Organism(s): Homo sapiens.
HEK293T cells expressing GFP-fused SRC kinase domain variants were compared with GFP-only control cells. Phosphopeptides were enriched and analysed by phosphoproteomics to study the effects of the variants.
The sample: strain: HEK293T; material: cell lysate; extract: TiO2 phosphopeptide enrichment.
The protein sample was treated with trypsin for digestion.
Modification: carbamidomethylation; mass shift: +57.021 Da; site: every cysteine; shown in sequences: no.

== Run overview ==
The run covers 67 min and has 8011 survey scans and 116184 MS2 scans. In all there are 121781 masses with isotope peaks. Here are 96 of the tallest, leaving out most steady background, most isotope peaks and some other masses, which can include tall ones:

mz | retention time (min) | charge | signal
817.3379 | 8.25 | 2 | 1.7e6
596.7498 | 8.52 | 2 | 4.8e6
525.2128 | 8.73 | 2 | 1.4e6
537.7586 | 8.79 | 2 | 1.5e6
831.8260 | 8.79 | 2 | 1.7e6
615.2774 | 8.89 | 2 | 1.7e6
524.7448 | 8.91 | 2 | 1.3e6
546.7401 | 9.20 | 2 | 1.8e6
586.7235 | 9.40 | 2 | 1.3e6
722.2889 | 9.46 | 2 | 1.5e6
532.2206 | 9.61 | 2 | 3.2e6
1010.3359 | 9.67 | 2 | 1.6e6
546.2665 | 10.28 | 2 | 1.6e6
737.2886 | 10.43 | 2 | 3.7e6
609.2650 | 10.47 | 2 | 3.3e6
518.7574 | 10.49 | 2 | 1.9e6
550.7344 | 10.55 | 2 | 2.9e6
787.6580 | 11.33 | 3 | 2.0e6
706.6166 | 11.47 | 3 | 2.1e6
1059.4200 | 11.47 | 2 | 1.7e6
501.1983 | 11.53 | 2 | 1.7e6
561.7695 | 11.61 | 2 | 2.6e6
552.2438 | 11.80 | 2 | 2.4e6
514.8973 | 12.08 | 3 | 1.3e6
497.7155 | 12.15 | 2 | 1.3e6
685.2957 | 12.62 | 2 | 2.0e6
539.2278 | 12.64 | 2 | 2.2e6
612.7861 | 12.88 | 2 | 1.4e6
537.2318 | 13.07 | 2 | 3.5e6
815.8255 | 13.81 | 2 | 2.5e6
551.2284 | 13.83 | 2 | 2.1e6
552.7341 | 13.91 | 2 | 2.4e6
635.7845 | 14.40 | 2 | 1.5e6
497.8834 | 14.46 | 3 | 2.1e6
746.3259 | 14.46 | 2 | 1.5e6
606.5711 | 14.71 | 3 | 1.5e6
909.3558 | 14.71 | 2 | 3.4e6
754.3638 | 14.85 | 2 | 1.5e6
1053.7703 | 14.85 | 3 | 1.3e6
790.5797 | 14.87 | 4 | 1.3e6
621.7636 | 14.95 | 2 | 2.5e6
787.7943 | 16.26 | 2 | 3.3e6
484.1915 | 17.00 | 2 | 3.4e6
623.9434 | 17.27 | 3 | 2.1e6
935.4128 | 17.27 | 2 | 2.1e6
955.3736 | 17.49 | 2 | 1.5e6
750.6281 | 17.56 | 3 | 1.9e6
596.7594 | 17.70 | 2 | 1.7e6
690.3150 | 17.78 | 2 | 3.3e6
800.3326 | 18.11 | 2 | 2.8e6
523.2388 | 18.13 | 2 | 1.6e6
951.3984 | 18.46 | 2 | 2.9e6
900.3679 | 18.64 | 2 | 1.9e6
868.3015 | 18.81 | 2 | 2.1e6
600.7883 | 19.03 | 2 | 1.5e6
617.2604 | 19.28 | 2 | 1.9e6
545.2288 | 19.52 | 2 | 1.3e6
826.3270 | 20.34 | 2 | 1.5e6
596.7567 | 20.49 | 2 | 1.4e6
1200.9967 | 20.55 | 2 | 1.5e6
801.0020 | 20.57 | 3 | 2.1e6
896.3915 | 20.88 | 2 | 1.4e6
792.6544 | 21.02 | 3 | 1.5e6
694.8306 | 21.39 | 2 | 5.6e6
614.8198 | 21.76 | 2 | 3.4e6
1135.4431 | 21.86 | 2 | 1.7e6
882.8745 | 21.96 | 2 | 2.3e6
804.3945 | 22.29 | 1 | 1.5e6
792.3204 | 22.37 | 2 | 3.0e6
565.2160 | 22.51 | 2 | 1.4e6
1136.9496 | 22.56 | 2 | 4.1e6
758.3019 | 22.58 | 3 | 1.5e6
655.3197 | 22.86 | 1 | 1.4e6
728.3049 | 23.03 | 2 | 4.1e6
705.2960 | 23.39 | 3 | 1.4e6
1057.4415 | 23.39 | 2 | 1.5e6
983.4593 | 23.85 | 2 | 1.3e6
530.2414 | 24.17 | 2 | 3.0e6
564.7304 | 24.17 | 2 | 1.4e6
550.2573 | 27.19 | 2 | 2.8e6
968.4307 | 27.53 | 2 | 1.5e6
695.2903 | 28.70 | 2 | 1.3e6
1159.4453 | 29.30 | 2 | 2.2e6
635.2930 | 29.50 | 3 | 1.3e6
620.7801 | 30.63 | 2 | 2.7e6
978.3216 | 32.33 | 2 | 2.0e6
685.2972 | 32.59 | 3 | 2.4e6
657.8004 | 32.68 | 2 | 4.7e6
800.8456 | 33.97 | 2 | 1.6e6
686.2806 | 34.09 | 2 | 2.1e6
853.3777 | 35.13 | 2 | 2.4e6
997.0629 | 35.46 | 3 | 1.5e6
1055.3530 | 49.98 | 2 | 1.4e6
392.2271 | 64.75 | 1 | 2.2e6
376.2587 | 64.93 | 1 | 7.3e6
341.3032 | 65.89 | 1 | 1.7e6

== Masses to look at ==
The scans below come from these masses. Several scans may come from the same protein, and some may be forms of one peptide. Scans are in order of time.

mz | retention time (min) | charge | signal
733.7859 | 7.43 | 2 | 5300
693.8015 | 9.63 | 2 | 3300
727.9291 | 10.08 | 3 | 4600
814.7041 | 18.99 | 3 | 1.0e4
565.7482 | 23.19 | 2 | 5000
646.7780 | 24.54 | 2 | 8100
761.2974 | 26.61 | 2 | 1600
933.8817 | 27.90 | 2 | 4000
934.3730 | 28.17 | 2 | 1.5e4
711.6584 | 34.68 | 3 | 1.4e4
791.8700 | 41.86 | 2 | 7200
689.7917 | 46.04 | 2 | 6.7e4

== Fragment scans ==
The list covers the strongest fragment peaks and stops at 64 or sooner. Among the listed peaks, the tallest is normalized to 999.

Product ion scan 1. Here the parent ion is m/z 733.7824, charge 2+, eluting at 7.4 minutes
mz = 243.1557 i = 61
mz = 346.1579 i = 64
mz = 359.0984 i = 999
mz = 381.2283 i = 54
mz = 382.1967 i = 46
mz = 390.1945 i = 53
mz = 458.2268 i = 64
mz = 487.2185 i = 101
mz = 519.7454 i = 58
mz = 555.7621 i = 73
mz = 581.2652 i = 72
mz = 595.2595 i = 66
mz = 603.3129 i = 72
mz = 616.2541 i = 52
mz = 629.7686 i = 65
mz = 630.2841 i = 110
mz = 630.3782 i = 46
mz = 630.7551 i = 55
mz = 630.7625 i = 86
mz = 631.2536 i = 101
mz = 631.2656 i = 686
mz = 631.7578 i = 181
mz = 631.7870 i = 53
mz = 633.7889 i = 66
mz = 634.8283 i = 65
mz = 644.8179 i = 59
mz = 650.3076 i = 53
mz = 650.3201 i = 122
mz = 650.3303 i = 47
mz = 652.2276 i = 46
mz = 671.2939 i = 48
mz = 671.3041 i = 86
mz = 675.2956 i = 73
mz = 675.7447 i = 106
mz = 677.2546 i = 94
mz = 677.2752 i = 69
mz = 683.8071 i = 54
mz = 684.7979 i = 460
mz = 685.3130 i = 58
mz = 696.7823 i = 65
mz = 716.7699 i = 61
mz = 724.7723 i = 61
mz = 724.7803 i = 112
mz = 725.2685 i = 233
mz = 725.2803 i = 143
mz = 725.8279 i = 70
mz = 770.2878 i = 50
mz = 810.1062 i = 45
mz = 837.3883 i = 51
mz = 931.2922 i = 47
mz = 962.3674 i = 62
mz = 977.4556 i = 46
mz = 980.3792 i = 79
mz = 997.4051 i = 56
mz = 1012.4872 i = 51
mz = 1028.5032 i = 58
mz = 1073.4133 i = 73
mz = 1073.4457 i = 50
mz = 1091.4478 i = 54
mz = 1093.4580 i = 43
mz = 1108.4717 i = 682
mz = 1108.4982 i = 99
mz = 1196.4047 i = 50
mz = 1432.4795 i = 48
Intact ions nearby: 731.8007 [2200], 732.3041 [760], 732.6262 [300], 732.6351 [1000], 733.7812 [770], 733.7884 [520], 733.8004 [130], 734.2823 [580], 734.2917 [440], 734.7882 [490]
First choice: RGGHQNSY[Phospho]KPY[Phospho] (prob. 98%)
Source protein: Heterogeneous nuclear ribonucleoprotein D0 (HNRNPD, Q14103)
Identified fragments: 243.1557 (a3) | 359.0984 (y2) | 390.1945 (b4-H2O) | 650.3076 (b6) | 684.7979 (prec-H3PO4++) | 724.7803 (prec-H2O++) | 725.2685 (prec-NH3++) | 725.2803 (prec-H2O++ 13C) | 931.2922 (y6) | 962.3674 (b8-H2O) | 980.3792 (b8) | 1091.4478 (b9-NH3) | 1108.4717 (b9) | 1196.4047 (y8)

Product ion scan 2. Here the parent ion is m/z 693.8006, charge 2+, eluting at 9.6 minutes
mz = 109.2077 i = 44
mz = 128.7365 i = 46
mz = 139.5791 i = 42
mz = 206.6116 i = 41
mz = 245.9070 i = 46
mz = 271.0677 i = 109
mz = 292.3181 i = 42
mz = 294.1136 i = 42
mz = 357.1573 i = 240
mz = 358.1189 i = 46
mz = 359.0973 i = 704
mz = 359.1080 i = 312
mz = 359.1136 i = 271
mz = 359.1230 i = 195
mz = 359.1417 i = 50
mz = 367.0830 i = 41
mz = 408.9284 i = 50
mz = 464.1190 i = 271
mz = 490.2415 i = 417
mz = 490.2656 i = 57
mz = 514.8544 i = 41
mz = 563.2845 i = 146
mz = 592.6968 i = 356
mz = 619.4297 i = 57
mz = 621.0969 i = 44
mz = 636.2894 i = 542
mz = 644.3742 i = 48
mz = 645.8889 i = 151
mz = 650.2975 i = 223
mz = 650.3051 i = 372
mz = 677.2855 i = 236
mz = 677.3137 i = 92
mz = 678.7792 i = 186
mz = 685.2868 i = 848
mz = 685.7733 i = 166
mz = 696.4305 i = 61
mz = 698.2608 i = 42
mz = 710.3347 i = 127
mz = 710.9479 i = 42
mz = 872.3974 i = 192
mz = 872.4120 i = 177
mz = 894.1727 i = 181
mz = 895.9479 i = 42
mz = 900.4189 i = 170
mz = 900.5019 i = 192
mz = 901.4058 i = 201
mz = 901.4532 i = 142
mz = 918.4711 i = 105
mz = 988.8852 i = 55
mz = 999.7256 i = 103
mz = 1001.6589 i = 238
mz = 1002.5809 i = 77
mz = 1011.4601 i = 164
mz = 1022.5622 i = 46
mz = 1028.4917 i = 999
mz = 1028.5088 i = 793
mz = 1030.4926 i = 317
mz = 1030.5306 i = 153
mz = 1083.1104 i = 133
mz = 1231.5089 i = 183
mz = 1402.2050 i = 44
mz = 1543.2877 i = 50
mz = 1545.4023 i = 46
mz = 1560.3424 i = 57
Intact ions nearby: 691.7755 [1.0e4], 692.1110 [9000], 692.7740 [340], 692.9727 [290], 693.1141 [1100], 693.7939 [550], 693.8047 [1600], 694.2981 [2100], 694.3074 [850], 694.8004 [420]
Relative to scan 1, this peptide measures about 79.96 Da lighter. Recurring here: scan 1's b6 and y2. Moved by the same mass: that scan's b8 to 900.4189, b9 to 1028.5088.
First choice: RGGHQNSYKPY[Phospho] (prob. 90%)
Source protein: Heterogeneous nuclear ribonucleoprotein D0 (HNRNPD, Q14103)
Identified fragments: 359.0973 (y2) | 563.2845 (b10++) | 650.3051 (b6) | 685.2868 (prec-NH3++) | 872.4120 (a8) | 900.4189 (b8) | 1011.4601 (b9-NH3) | 1028.5088 (b9)

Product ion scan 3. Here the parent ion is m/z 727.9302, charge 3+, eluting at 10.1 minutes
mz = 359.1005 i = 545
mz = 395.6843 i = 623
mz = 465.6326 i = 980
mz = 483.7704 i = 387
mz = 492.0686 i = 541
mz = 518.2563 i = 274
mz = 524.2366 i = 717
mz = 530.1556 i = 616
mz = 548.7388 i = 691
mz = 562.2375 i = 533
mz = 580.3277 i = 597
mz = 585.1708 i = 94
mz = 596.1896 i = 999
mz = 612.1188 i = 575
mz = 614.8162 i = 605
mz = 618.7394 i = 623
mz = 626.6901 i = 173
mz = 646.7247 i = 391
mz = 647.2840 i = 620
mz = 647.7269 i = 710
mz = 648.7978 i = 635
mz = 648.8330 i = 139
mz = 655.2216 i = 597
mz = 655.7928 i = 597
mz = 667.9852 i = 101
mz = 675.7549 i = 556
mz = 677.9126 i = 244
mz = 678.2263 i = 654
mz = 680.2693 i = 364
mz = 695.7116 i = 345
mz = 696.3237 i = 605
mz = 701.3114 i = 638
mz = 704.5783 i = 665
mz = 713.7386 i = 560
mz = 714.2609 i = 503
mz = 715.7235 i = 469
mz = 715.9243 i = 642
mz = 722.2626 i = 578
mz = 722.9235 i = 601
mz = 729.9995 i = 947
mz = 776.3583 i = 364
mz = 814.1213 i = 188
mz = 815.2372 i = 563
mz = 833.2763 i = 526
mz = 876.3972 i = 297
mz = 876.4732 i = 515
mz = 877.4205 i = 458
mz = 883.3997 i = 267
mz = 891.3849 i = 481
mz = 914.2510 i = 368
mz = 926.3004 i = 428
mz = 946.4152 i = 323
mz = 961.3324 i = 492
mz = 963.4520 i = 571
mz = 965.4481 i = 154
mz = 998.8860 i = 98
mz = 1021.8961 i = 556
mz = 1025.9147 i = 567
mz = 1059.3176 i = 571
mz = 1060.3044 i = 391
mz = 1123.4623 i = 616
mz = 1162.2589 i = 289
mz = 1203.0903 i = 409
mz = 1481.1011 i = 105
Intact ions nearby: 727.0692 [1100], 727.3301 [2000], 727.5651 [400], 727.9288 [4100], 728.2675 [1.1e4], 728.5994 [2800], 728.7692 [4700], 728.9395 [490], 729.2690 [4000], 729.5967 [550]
First choice: CRS[Phospho]DSEDECSTQEADGQK (prob. 45%) / CRSDS[Phospho]EDECSTQEADGQK (prob. 40%)
Source protein: Phosphatidylinositol 4-kinase alpha (PI4KA, P42356) (or a close relative)
Identified fragments (top candidate): 465.6326 (b7++) | 518.2563 (y5) | 530.1556 (b8++) | 562.2375 (y10++) | 655.2216 (b11-H3PO4++) | 675.7549 (y12-NH3++) | 695.7116 (b11-NH3++) | 722.2626 (prec-NH3+++) | 815.2372 (b6) | 876.3972 (y8) | 946.4152 (y9-NH3) | 961.3324 (b8-H3PO4) | 963.4520 (y9) | 1059.3176 (b8) | 1123.4623 (y10)

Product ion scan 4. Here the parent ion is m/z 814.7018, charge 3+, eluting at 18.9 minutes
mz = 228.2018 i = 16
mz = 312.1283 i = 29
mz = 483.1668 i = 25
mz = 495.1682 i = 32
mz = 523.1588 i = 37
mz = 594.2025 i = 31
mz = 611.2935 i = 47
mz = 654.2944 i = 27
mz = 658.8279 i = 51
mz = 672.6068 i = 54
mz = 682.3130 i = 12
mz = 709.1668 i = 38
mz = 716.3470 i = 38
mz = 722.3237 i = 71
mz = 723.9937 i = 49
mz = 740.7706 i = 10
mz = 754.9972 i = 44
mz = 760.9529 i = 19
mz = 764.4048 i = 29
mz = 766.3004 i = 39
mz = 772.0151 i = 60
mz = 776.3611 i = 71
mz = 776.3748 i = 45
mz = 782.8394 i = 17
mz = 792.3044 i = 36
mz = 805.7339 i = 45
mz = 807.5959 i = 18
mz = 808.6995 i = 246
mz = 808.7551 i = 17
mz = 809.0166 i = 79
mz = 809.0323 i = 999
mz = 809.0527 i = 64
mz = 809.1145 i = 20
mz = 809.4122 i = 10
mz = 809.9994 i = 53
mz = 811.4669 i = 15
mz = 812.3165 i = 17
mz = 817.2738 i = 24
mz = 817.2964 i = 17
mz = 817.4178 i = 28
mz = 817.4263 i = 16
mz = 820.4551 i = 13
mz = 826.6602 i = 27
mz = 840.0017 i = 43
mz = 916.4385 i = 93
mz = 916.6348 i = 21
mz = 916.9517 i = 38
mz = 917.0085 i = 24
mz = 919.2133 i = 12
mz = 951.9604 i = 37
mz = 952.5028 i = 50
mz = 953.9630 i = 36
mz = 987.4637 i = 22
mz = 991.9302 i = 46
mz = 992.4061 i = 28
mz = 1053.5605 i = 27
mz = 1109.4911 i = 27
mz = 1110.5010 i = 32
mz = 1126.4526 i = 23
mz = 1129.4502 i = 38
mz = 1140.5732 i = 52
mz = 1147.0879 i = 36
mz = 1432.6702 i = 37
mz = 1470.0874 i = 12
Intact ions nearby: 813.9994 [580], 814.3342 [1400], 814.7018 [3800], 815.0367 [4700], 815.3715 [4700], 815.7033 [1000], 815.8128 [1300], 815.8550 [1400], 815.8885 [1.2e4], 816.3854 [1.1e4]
First choice: QPAY[Phospho]APTTTDHQPHPNYPAQK (prob. 90%)
Source protein: Isoform 8 of MYND-type zinc finger-containing chromatin reader ZMYND8 (ZMYND8, Q9ULU4-8) (or a close relative)
Identified fragments: 483.1668 (int(PAY[Phospho]A)) | 523.1588 (b4-NH3) | 594.2025 (b5-NH3) | 658.8279 (y11++) | 716.3470 (y12++) | 772.0151 (y20+++) | 792.3044 (b7-NH3) | 808.6995 (prec-H2O+++) | 809.0323 (prec-NH3+++) | 817.4178 (y7) | 916.4385 (y16++) | 951.9604 (y17++) | 1126.4526 (b10)

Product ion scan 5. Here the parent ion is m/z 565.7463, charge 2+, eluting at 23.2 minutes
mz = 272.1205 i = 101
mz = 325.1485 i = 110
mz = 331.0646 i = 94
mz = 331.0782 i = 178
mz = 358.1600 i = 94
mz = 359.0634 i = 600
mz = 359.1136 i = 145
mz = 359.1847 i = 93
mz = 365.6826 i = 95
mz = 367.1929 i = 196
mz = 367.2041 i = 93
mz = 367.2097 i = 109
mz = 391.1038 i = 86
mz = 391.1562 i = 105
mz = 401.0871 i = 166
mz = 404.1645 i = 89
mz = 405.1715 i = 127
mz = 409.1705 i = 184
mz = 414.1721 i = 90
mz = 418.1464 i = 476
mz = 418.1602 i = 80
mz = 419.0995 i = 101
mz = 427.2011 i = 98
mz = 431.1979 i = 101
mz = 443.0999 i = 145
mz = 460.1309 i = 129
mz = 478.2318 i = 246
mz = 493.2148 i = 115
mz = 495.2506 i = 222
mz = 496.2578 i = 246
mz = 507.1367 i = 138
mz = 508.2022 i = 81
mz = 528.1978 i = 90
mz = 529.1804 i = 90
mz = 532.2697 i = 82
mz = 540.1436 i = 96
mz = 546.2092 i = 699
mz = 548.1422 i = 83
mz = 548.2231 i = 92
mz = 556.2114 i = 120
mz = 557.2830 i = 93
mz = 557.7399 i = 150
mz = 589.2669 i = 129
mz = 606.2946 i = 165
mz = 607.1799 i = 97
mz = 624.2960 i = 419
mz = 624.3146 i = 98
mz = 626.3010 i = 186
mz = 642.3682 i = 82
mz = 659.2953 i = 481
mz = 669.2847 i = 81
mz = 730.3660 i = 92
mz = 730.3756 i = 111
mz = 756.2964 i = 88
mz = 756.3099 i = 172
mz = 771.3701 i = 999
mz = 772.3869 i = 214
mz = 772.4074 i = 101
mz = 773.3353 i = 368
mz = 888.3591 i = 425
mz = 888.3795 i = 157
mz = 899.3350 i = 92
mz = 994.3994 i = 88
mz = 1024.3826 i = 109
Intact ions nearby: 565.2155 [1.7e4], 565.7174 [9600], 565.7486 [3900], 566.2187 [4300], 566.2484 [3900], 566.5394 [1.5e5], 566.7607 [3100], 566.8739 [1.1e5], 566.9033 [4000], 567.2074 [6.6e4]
First choice: ELDNLQY[Phospho]R (prob. 99%)
Source protein: Serine/threonine-protein kinase TAO1 (TAOK1, Q7L7X3) (or a close relative)
Identified fragments: 358.1600 (b3) | 418.1464 (y2) | 528.1978 (y3-H2O) | 529.1804 (y3-NH3) | 546.2092 (y3) | 659.2953 (y4) | 756.3099 (y5-NH3) | 773.3353 (y5) | 888.3591 (y6)

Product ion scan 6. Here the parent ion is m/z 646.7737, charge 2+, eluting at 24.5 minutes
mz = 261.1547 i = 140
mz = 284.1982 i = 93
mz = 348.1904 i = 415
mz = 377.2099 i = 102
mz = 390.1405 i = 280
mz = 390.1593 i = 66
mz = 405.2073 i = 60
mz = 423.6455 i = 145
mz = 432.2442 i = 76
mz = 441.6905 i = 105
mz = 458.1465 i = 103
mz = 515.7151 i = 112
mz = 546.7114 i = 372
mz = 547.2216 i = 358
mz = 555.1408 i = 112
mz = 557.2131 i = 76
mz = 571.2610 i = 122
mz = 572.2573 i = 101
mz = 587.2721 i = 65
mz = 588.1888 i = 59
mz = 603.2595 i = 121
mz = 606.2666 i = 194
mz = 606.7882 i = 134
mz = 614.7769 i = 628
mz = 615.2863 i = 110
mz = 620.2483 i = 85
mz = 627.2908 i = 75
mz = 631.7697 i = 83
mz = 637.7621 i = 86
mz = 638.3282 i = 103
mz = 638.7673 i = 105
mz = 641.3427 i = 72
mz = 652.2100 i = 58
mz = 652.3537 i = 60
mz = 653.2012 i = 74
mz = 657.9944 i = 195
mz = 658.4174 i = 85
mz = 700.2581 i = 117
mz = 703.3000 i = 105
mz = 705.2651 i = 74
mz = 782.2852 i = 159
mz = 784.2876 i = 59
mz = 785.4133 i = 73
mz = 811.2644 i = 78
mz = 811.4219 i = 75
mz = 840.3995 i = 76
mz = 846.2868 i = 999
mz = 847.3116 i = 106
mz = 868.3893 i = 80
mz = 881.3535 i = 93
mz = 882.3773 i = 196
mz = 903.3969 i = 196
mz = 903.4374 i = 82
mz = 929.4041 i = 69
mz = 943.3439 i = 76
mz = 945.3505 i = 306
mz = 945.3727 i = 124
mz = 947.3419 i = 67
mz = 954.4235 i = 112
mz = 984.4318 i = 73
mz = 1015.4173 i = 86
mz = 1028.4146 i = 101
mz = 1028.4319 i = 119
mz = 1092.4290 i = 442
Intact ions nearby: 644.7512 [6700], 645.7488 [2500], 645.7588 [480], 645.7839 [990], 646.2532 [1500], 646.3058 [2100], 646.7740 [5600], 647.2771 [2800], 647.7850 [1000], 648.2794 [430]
First choice: SLFVGHM[Oxidation]DY[Phospho]K (prob. 99%)
Source protein: GTP-binding protein 4 (GTPBP4, Q9BZE4)
Identified fragments: 348.1904 (b3) | 390.1405 (y2) | 423.6455 (y6++) | 546.7114 (y8++) | 603.2595 (y9++) | 614.7769 (prec-CH4SO++) | 637.7621 (prec-H2O++) | 641.3427 (b6) | 652.2100 (y4) | 782.2852 (y6-CH4SO) | 846.2868 (y6) | 881.3535 (y7-CH4SO) | 903.3969 (b8) | 945.3505 (y7) | 1092.4290 (y8)

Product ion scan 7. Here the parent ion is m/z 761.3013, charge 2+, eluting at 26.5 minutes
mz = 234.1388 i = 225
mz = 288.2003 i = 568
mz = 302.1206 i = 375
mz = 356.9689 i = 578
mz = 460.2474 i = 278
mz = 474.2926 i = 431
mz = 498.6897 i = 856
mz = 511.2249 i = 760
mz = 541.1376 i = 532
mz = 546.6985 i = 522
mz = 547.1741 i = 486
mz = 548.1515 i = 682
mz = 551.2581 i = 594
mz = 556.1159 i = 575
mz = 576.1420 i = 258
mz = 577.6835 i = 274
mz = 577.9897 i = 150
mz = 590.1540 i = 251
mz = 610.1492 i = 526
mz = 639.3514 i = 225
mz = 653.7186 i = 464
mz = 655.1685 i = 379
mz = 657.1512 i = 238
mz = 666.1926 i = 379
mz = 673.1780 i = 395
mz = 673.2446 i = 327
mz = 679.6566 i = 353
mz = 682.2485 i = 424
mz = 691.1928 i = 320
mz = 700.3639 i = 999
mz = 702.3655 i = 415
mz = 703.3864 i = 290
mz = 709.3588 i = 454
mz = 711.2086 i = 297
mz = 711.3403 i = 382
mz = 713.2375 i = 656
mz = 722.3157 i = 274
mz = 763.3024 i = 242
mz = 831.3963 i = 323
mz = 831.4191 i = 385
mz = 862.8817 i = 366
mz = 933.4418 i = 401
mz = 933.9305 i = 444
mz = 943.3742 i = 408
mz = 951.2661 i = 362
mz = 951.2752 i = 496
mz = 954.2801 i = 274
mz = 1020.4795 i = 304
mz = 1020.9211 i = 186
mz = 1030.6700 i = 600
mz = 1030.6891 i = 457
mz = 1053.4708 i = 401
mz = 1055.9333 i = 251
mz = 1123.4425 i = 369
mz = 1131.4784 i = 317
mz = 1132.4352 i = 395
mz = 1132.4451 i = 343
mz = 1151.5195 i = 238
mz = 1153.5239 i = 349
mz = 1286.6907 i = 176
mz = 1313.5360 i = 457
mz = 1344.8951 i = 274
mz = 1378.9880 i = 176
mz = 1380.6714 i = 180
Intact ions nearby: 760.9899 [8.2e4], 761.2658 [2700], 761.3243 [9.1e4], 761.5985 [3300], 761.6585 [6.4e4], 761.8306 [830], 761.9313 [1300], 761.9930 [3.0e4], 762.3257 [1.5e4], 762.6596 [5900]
First choice: SGDY[Phospho]STMEGPELR (prob. 75%) / SGDYS[Phospho]TMEGPELR (prob. 10%)
Source protein: Rho GTPase-activating protein 39 (ARHGAP39, Q9C0H5)
Identified fragments (top candidate): 288.2003 (y2) | 590.1540 (b5) | 673.1780 (b6-H2O) | 691.1928 (b6) | 700.3639 (y6) | 831.3963 (y7) | 951.2752 (b8)

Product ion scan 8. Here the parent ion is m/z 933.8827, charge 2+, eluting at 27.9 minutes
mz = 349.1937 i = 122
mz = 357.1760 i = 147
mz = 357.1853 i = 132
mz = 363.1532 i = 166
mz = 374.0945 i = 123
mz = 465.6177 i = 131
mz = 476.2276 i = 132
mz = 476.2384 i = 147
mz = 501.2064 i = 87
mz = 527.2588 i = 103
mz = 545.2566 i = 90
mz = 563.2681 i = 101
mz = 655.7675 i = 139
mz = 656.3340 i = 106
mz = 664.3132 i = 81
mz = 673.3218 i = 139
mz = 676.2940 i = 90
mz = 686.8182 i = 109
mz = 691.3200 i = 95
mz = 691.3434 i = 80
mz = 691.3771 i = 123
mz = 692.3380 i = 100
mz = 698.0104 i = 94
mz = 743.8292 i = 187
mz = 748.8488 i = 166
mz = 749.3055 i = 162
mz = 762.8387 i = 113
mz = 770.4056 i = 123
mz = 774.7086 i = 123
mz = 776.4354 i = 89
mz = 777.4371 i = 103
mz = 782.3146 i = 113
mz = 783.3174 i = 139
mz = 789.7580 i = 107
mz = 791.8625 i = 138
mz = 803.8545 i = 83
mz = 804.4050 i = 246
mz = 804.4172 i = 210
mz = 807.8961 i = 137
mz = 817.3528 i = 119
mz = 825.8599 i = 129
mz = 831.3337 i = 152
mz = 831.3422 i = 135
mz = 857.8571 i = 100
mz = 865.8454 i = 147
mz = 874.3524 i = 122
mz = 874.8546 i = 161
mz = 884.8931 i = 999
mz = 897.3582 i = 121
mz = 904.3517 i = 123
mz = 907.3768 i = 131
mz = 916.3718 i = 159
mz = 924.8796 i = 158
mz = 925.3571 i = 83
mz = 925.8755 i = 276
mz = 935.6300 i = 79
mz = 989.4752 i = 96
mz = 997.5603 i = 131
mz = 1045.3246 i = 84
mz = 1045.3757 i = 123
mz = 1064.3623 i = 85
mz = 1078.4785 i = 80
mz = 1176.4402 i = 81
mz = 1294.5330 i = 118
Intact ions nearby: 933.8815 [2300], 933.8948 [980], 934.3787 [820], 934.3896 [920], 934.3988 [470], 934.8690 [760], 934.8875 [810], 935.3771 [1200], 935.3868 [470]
First choice: STSVTSQIS[Phospho]NGSHMSYT (prob. 95%)
Source protein: Serine/threonine-protein kinase TAO1 (TAOK1, Q7L7X3)
Identified fragments: 357.1760 (b4-H2O) | 476.2384 (b5) | 501.2064 (y4) | 545.2566 (b6-H2O) | 563.2681 (b6) | 673.3218 (b7-H2O) | 691.3200 (b7) | 743.8292 (b15-H3PO4++) | 749.3055 (b14++) | 782.3146 (y7) | 804.4050 (b8) | 831.3337 (y15-NH3++) | 865.8454 (b16-NH3++) | 874.3524 (b16++) | 874.8546 (b16++ 13C) | 884.8931 (prec-H3PO4++) | 924.8796 (prec-H2O++) | 1176.4402 (y10)

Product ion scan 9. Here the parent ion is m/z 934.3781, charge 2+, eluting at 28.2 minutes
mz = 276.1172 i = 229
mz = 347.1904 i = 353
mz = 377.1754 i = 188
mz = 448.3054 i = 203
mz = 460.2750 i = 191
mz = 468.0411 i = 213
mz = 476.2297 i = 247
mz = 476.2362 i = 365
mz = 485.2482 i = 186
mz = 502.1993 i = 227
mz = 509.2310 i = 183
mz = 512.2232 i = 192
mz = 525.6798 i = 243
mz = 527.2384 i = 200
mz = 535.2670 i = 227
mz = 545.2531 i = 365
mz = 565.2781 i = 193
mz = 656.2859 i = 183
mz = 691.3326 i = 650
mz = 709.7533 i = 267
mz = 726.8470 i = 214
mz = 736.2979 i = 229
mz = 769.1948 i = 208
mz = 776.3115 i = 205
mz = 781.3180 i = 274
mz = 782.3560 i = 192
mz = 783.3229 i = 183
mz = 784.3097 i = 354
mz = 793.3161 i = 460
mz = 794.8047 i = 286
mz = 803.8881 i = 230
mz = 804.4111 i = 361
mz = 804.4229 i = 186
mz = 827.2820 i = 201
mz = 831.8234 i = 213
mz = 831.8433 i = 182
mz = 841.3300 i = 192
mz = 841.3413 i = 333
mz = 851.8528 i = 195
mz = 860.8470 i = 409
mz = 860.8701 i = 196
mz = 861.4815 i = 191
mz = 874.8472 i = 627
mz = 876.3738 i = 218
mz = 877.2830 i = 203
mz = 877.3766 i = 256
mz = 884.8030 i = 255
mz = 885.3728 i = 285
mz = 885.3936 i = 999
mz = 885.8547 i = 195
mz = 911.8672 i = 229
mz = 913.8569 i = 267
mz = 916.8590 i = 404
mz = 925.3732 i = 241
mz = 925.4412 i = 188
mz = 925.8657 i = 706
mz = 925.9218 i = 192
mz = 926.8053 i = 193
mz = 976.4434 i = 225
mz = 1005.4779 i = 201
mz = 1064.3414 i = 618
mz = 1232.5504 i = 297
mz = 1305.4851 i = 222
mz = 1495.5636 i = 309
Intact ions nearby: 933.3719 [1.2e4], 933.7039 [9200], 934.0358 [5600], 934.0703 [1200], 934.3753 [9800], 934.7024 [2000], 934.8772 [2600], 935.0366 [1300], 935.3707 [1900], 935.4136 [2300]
First choice: not identified

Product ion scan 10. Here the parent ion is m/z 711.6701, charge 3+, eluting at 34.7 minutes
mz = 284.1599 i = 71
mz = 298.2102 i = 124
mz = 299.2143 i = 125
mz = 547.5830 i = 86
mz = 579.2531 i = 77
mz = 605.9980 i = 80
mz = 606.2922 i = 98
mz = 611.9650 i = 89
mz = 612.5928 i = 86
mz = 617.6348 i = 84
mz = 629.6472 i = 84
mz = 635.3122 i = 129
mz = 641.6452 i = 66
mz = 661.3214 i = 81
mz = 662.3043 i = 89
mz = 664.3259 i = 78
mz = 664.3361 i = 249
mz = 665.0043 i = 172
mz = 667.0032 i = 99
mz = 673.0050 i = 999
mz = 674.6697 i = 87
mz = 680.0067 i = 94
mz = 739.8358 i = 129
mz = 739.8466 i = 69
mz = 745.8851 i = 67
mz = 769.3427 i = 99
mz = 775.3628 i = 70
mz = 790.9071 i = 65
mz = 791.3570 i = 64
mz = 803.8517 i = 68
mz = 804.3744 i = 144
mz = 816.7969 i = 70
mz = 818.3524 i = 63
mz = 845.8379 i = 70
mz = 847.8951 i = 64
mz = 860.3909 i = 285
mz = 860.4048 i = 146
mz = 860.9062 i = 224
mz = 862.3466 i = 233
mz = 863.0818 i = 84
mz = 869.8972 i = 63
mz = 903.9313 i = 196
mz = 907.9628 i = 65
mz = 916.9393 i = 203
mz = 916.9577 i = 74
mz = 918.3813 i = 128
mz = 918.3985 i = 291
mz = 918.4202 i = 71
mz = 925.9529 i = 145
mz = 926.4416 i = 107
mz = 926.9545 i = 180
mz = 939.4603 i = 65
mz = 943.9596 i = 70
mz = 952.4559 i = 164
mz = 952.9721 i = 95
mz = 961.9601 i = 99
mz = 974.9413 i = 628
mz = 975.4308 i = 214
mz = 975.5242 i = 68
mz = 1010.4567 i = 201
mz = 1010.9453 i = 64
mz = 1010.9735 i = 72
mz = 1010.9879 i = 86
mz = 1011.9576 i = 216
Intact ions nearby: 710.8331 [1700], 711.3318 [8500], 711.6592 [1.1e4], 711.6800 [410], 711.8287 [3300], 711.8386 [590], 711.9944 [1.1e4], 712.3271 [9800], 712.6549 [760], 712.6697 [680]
First choice: IALLEEENSRPHTNETS[Phospho]L (prob. 55%) / IALLEEENSRPHTNET[Phospho]SL (prob. 30%)
Source protein: Colorectal mutant cancer protein (MCC, P23508)
Identified fragments (top candidate): 298.2102 (b3) | 745.8851 (b13++) | 918.3985 (y15++) | 925.9529 (y16-H3PO4++) | 952.4559 (b17-H3PO4++) | 974.9413 (y16++) | 1010.4567 (y17++)

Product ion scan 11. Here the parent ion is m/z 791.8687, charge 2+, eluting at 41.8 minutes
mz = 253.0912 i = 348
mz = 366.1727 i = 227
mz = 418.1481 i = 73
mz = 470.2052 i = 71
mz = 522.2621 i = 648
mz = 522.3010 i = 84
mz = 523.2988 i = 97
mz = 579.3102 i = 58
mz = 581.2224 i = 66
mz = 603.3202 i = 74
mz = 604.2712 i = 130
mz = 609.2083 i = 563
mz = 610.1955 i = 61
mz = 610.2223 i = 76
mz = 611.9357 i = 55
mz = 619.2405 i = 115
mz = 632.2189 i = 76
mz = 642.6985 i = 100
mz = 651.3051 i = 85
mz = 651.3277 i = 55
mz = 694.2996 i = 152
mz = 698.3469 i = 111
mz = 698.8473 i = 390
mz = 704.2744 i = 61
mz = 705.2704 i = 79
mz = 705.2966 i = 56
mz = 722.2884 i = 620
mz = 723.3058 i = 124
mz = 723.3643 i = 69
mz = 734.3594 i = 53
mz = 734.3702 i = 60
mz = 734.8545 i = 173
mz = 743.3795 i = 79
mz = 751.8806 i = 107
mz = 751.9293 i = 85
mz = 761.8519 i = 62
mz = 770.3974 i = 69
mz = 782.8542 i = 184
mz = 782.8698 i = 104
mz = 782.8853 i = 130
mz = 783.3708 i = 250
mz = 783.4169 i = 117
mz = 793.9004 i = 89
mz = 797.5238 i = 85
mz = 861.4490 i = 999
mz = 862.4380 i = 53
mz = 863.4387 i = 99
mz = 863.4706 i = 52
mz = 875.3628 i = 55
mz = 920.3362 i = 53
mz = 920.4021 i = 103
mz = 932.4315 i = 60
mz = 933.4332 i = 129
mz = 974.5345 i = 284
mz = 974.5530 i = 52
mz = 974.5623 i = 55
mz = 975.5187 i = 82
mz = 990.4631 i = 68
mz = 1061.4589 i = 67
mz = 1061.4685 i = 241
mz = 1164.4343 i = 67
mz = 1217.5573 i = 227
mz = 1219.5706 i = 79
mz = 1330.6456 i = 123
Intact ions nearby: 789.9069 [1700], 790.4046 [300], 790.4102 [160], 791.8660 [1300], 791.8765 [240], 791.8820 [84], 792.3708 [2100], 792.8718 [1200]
First choice: DHLY[Phospho]LPLEPSYR (prob. 99%)
Source protein: Nuclear factor of activated T-cells, cytoplasmic 3 (NFATC3, Q12968)
Identified fragments: 253.0912 (b2) | 366.1727 (b3) | 470.2052 (int(LY[Phospho]L)) | 522.2621 (y4) | 609.2083 (b4) | 651.3051 (y5) | 694.2996 (a5) | 704.2744 (b5-H2O) | 722.2884 (b5) | 734.3594 (y11++) | 782.8698 (prec-H2O++) | 783.3708 (prec-NH3++) | 861.4490 (y7) | 932.4315 (b7) | 974.5345 (y8) | 1061.4685 (b8) | 1217.5573 (y9) | 1330.6456 (y10)

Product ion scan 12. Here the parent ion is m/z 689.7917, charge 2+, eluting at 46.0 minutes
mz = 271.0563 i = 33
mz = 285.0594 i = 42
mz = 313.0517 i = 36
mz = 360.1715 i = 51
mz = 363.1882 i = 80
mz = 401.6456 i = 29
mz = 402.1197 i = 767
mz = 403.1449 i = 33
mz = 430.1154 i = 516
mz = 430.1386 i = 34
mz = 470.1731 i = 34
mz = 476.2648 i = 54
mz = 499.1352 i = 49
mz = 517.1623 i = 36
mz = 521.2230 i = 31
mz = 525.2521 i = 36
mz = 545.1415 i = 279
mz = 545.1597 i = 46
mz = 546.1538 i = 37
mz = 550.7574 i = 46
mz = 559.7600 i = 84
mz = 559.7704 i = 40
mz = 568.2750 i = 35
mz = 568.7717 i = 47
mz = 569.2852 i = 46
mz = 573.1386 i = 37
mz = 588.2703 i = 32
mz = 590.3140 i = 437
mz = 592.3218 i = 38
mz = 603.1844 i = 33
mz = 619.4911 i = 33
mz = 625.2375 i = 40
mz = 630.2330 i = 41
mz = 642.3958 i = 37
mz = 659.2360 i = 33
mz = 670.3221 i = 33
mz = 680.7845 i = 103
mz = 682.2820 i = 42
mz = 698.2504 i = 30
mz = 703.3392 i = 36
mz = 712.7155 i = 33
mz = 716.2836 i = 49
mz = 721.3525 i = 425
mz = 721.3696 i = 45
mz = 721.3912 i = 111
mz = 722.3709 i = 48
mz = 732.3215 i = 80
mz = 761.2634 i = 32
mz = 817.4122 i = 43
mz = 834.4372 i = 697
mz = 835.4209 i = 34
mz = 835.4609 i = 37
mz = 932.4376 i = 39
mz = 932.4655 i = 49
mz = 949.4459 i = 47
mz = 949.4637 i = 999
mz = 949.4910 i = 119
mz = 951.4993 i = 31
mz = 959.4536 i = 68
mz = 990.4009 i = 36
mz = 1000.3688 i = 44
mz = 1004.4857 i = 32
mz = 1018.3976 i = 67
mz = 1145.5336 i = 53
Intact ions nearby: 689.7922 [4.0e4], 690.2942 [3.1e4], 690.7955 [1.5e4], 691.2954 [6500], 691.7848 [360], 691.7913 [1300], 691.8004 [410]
First choice: Y[Phospho]WDLMNLSEK (prob. 99%)
Source protein: GTP-binding protein 4 (GTPBP4, Q9BZE4)
Identified fragments: 363.1882 (y3) | 402.1197 (a2) | 430.1154 (b2) | 545.1415 (b3) | 559.7600 (y9-NH3++) | 568.2750 (y9++) | 568.7717 (y9++ 13C) | 590.3140 (y5) | 680.7845 (prec-H2O++) | 703.3392 (y6-H2O) | 721.3525 (y6) | 817.4122 (y7-NH3) | 834.4372 (y7) | 932.4376 (y8-NH3) | 949.4637 (y8)

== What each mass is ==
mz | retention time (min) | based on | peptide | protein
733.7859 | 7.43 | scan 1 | RGGHQNSY[Phospho]KPY[Phospho] | HNRNPD
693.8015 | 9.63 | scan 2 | RGGHQNSYKPY[Phospho] | HNRNPD
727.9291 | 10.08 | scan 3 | CRS[Phospho]DSEDECSTQEADGQK (site uncertain) | PI4KA (or a close relative)
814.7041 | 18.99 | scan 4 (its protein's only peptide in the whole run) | QPAY[Phospho]APTTTDHQPHPNYPAQK | ZMYND8 (or a close relative) (rests on one peptide)
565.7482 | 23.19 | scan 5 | ELDNLQY[Phospho]R | TAOK1 (or a close relative)
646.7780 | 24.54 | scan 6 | SLFVGHM[Oxidation]DY[Phospho]K | GTPBP4
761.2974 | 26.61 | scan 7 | SGDY[Phospho]STMEGPELR (site uncertain) | ARHGAP39
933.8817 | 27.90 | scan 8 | STSVTSQIS[Phospho]NGSHMSYT | TAOK1
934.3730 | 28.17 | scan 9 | unassigned | -
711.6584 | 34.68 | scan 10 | IALLEEENSRPHTNETS[Phospho]L (site uncertain) | MCC
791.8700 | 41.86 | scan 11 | DHLY[Phospho]LPLEPSYR | NFATC3
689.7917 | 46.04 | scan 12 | Y[Phospho]WDLMNLSEK | GTPBP4

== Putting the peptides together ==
- Scans 5 and 8: 2 peptides of Serine/threonine-protein kinase TAO1 (TAOK1, Q7L7X3). These scans cover residues 303-310 and 985-1001 of its 1001 residues. 1 of the peptides could also come from a close relative.
- Scans 6 and 12: 2 peptides of GTP-binding protein 4 (GTPBP4, Q9BZE4). These scans cover residues 204-213 and 416-425 of its 634 residues.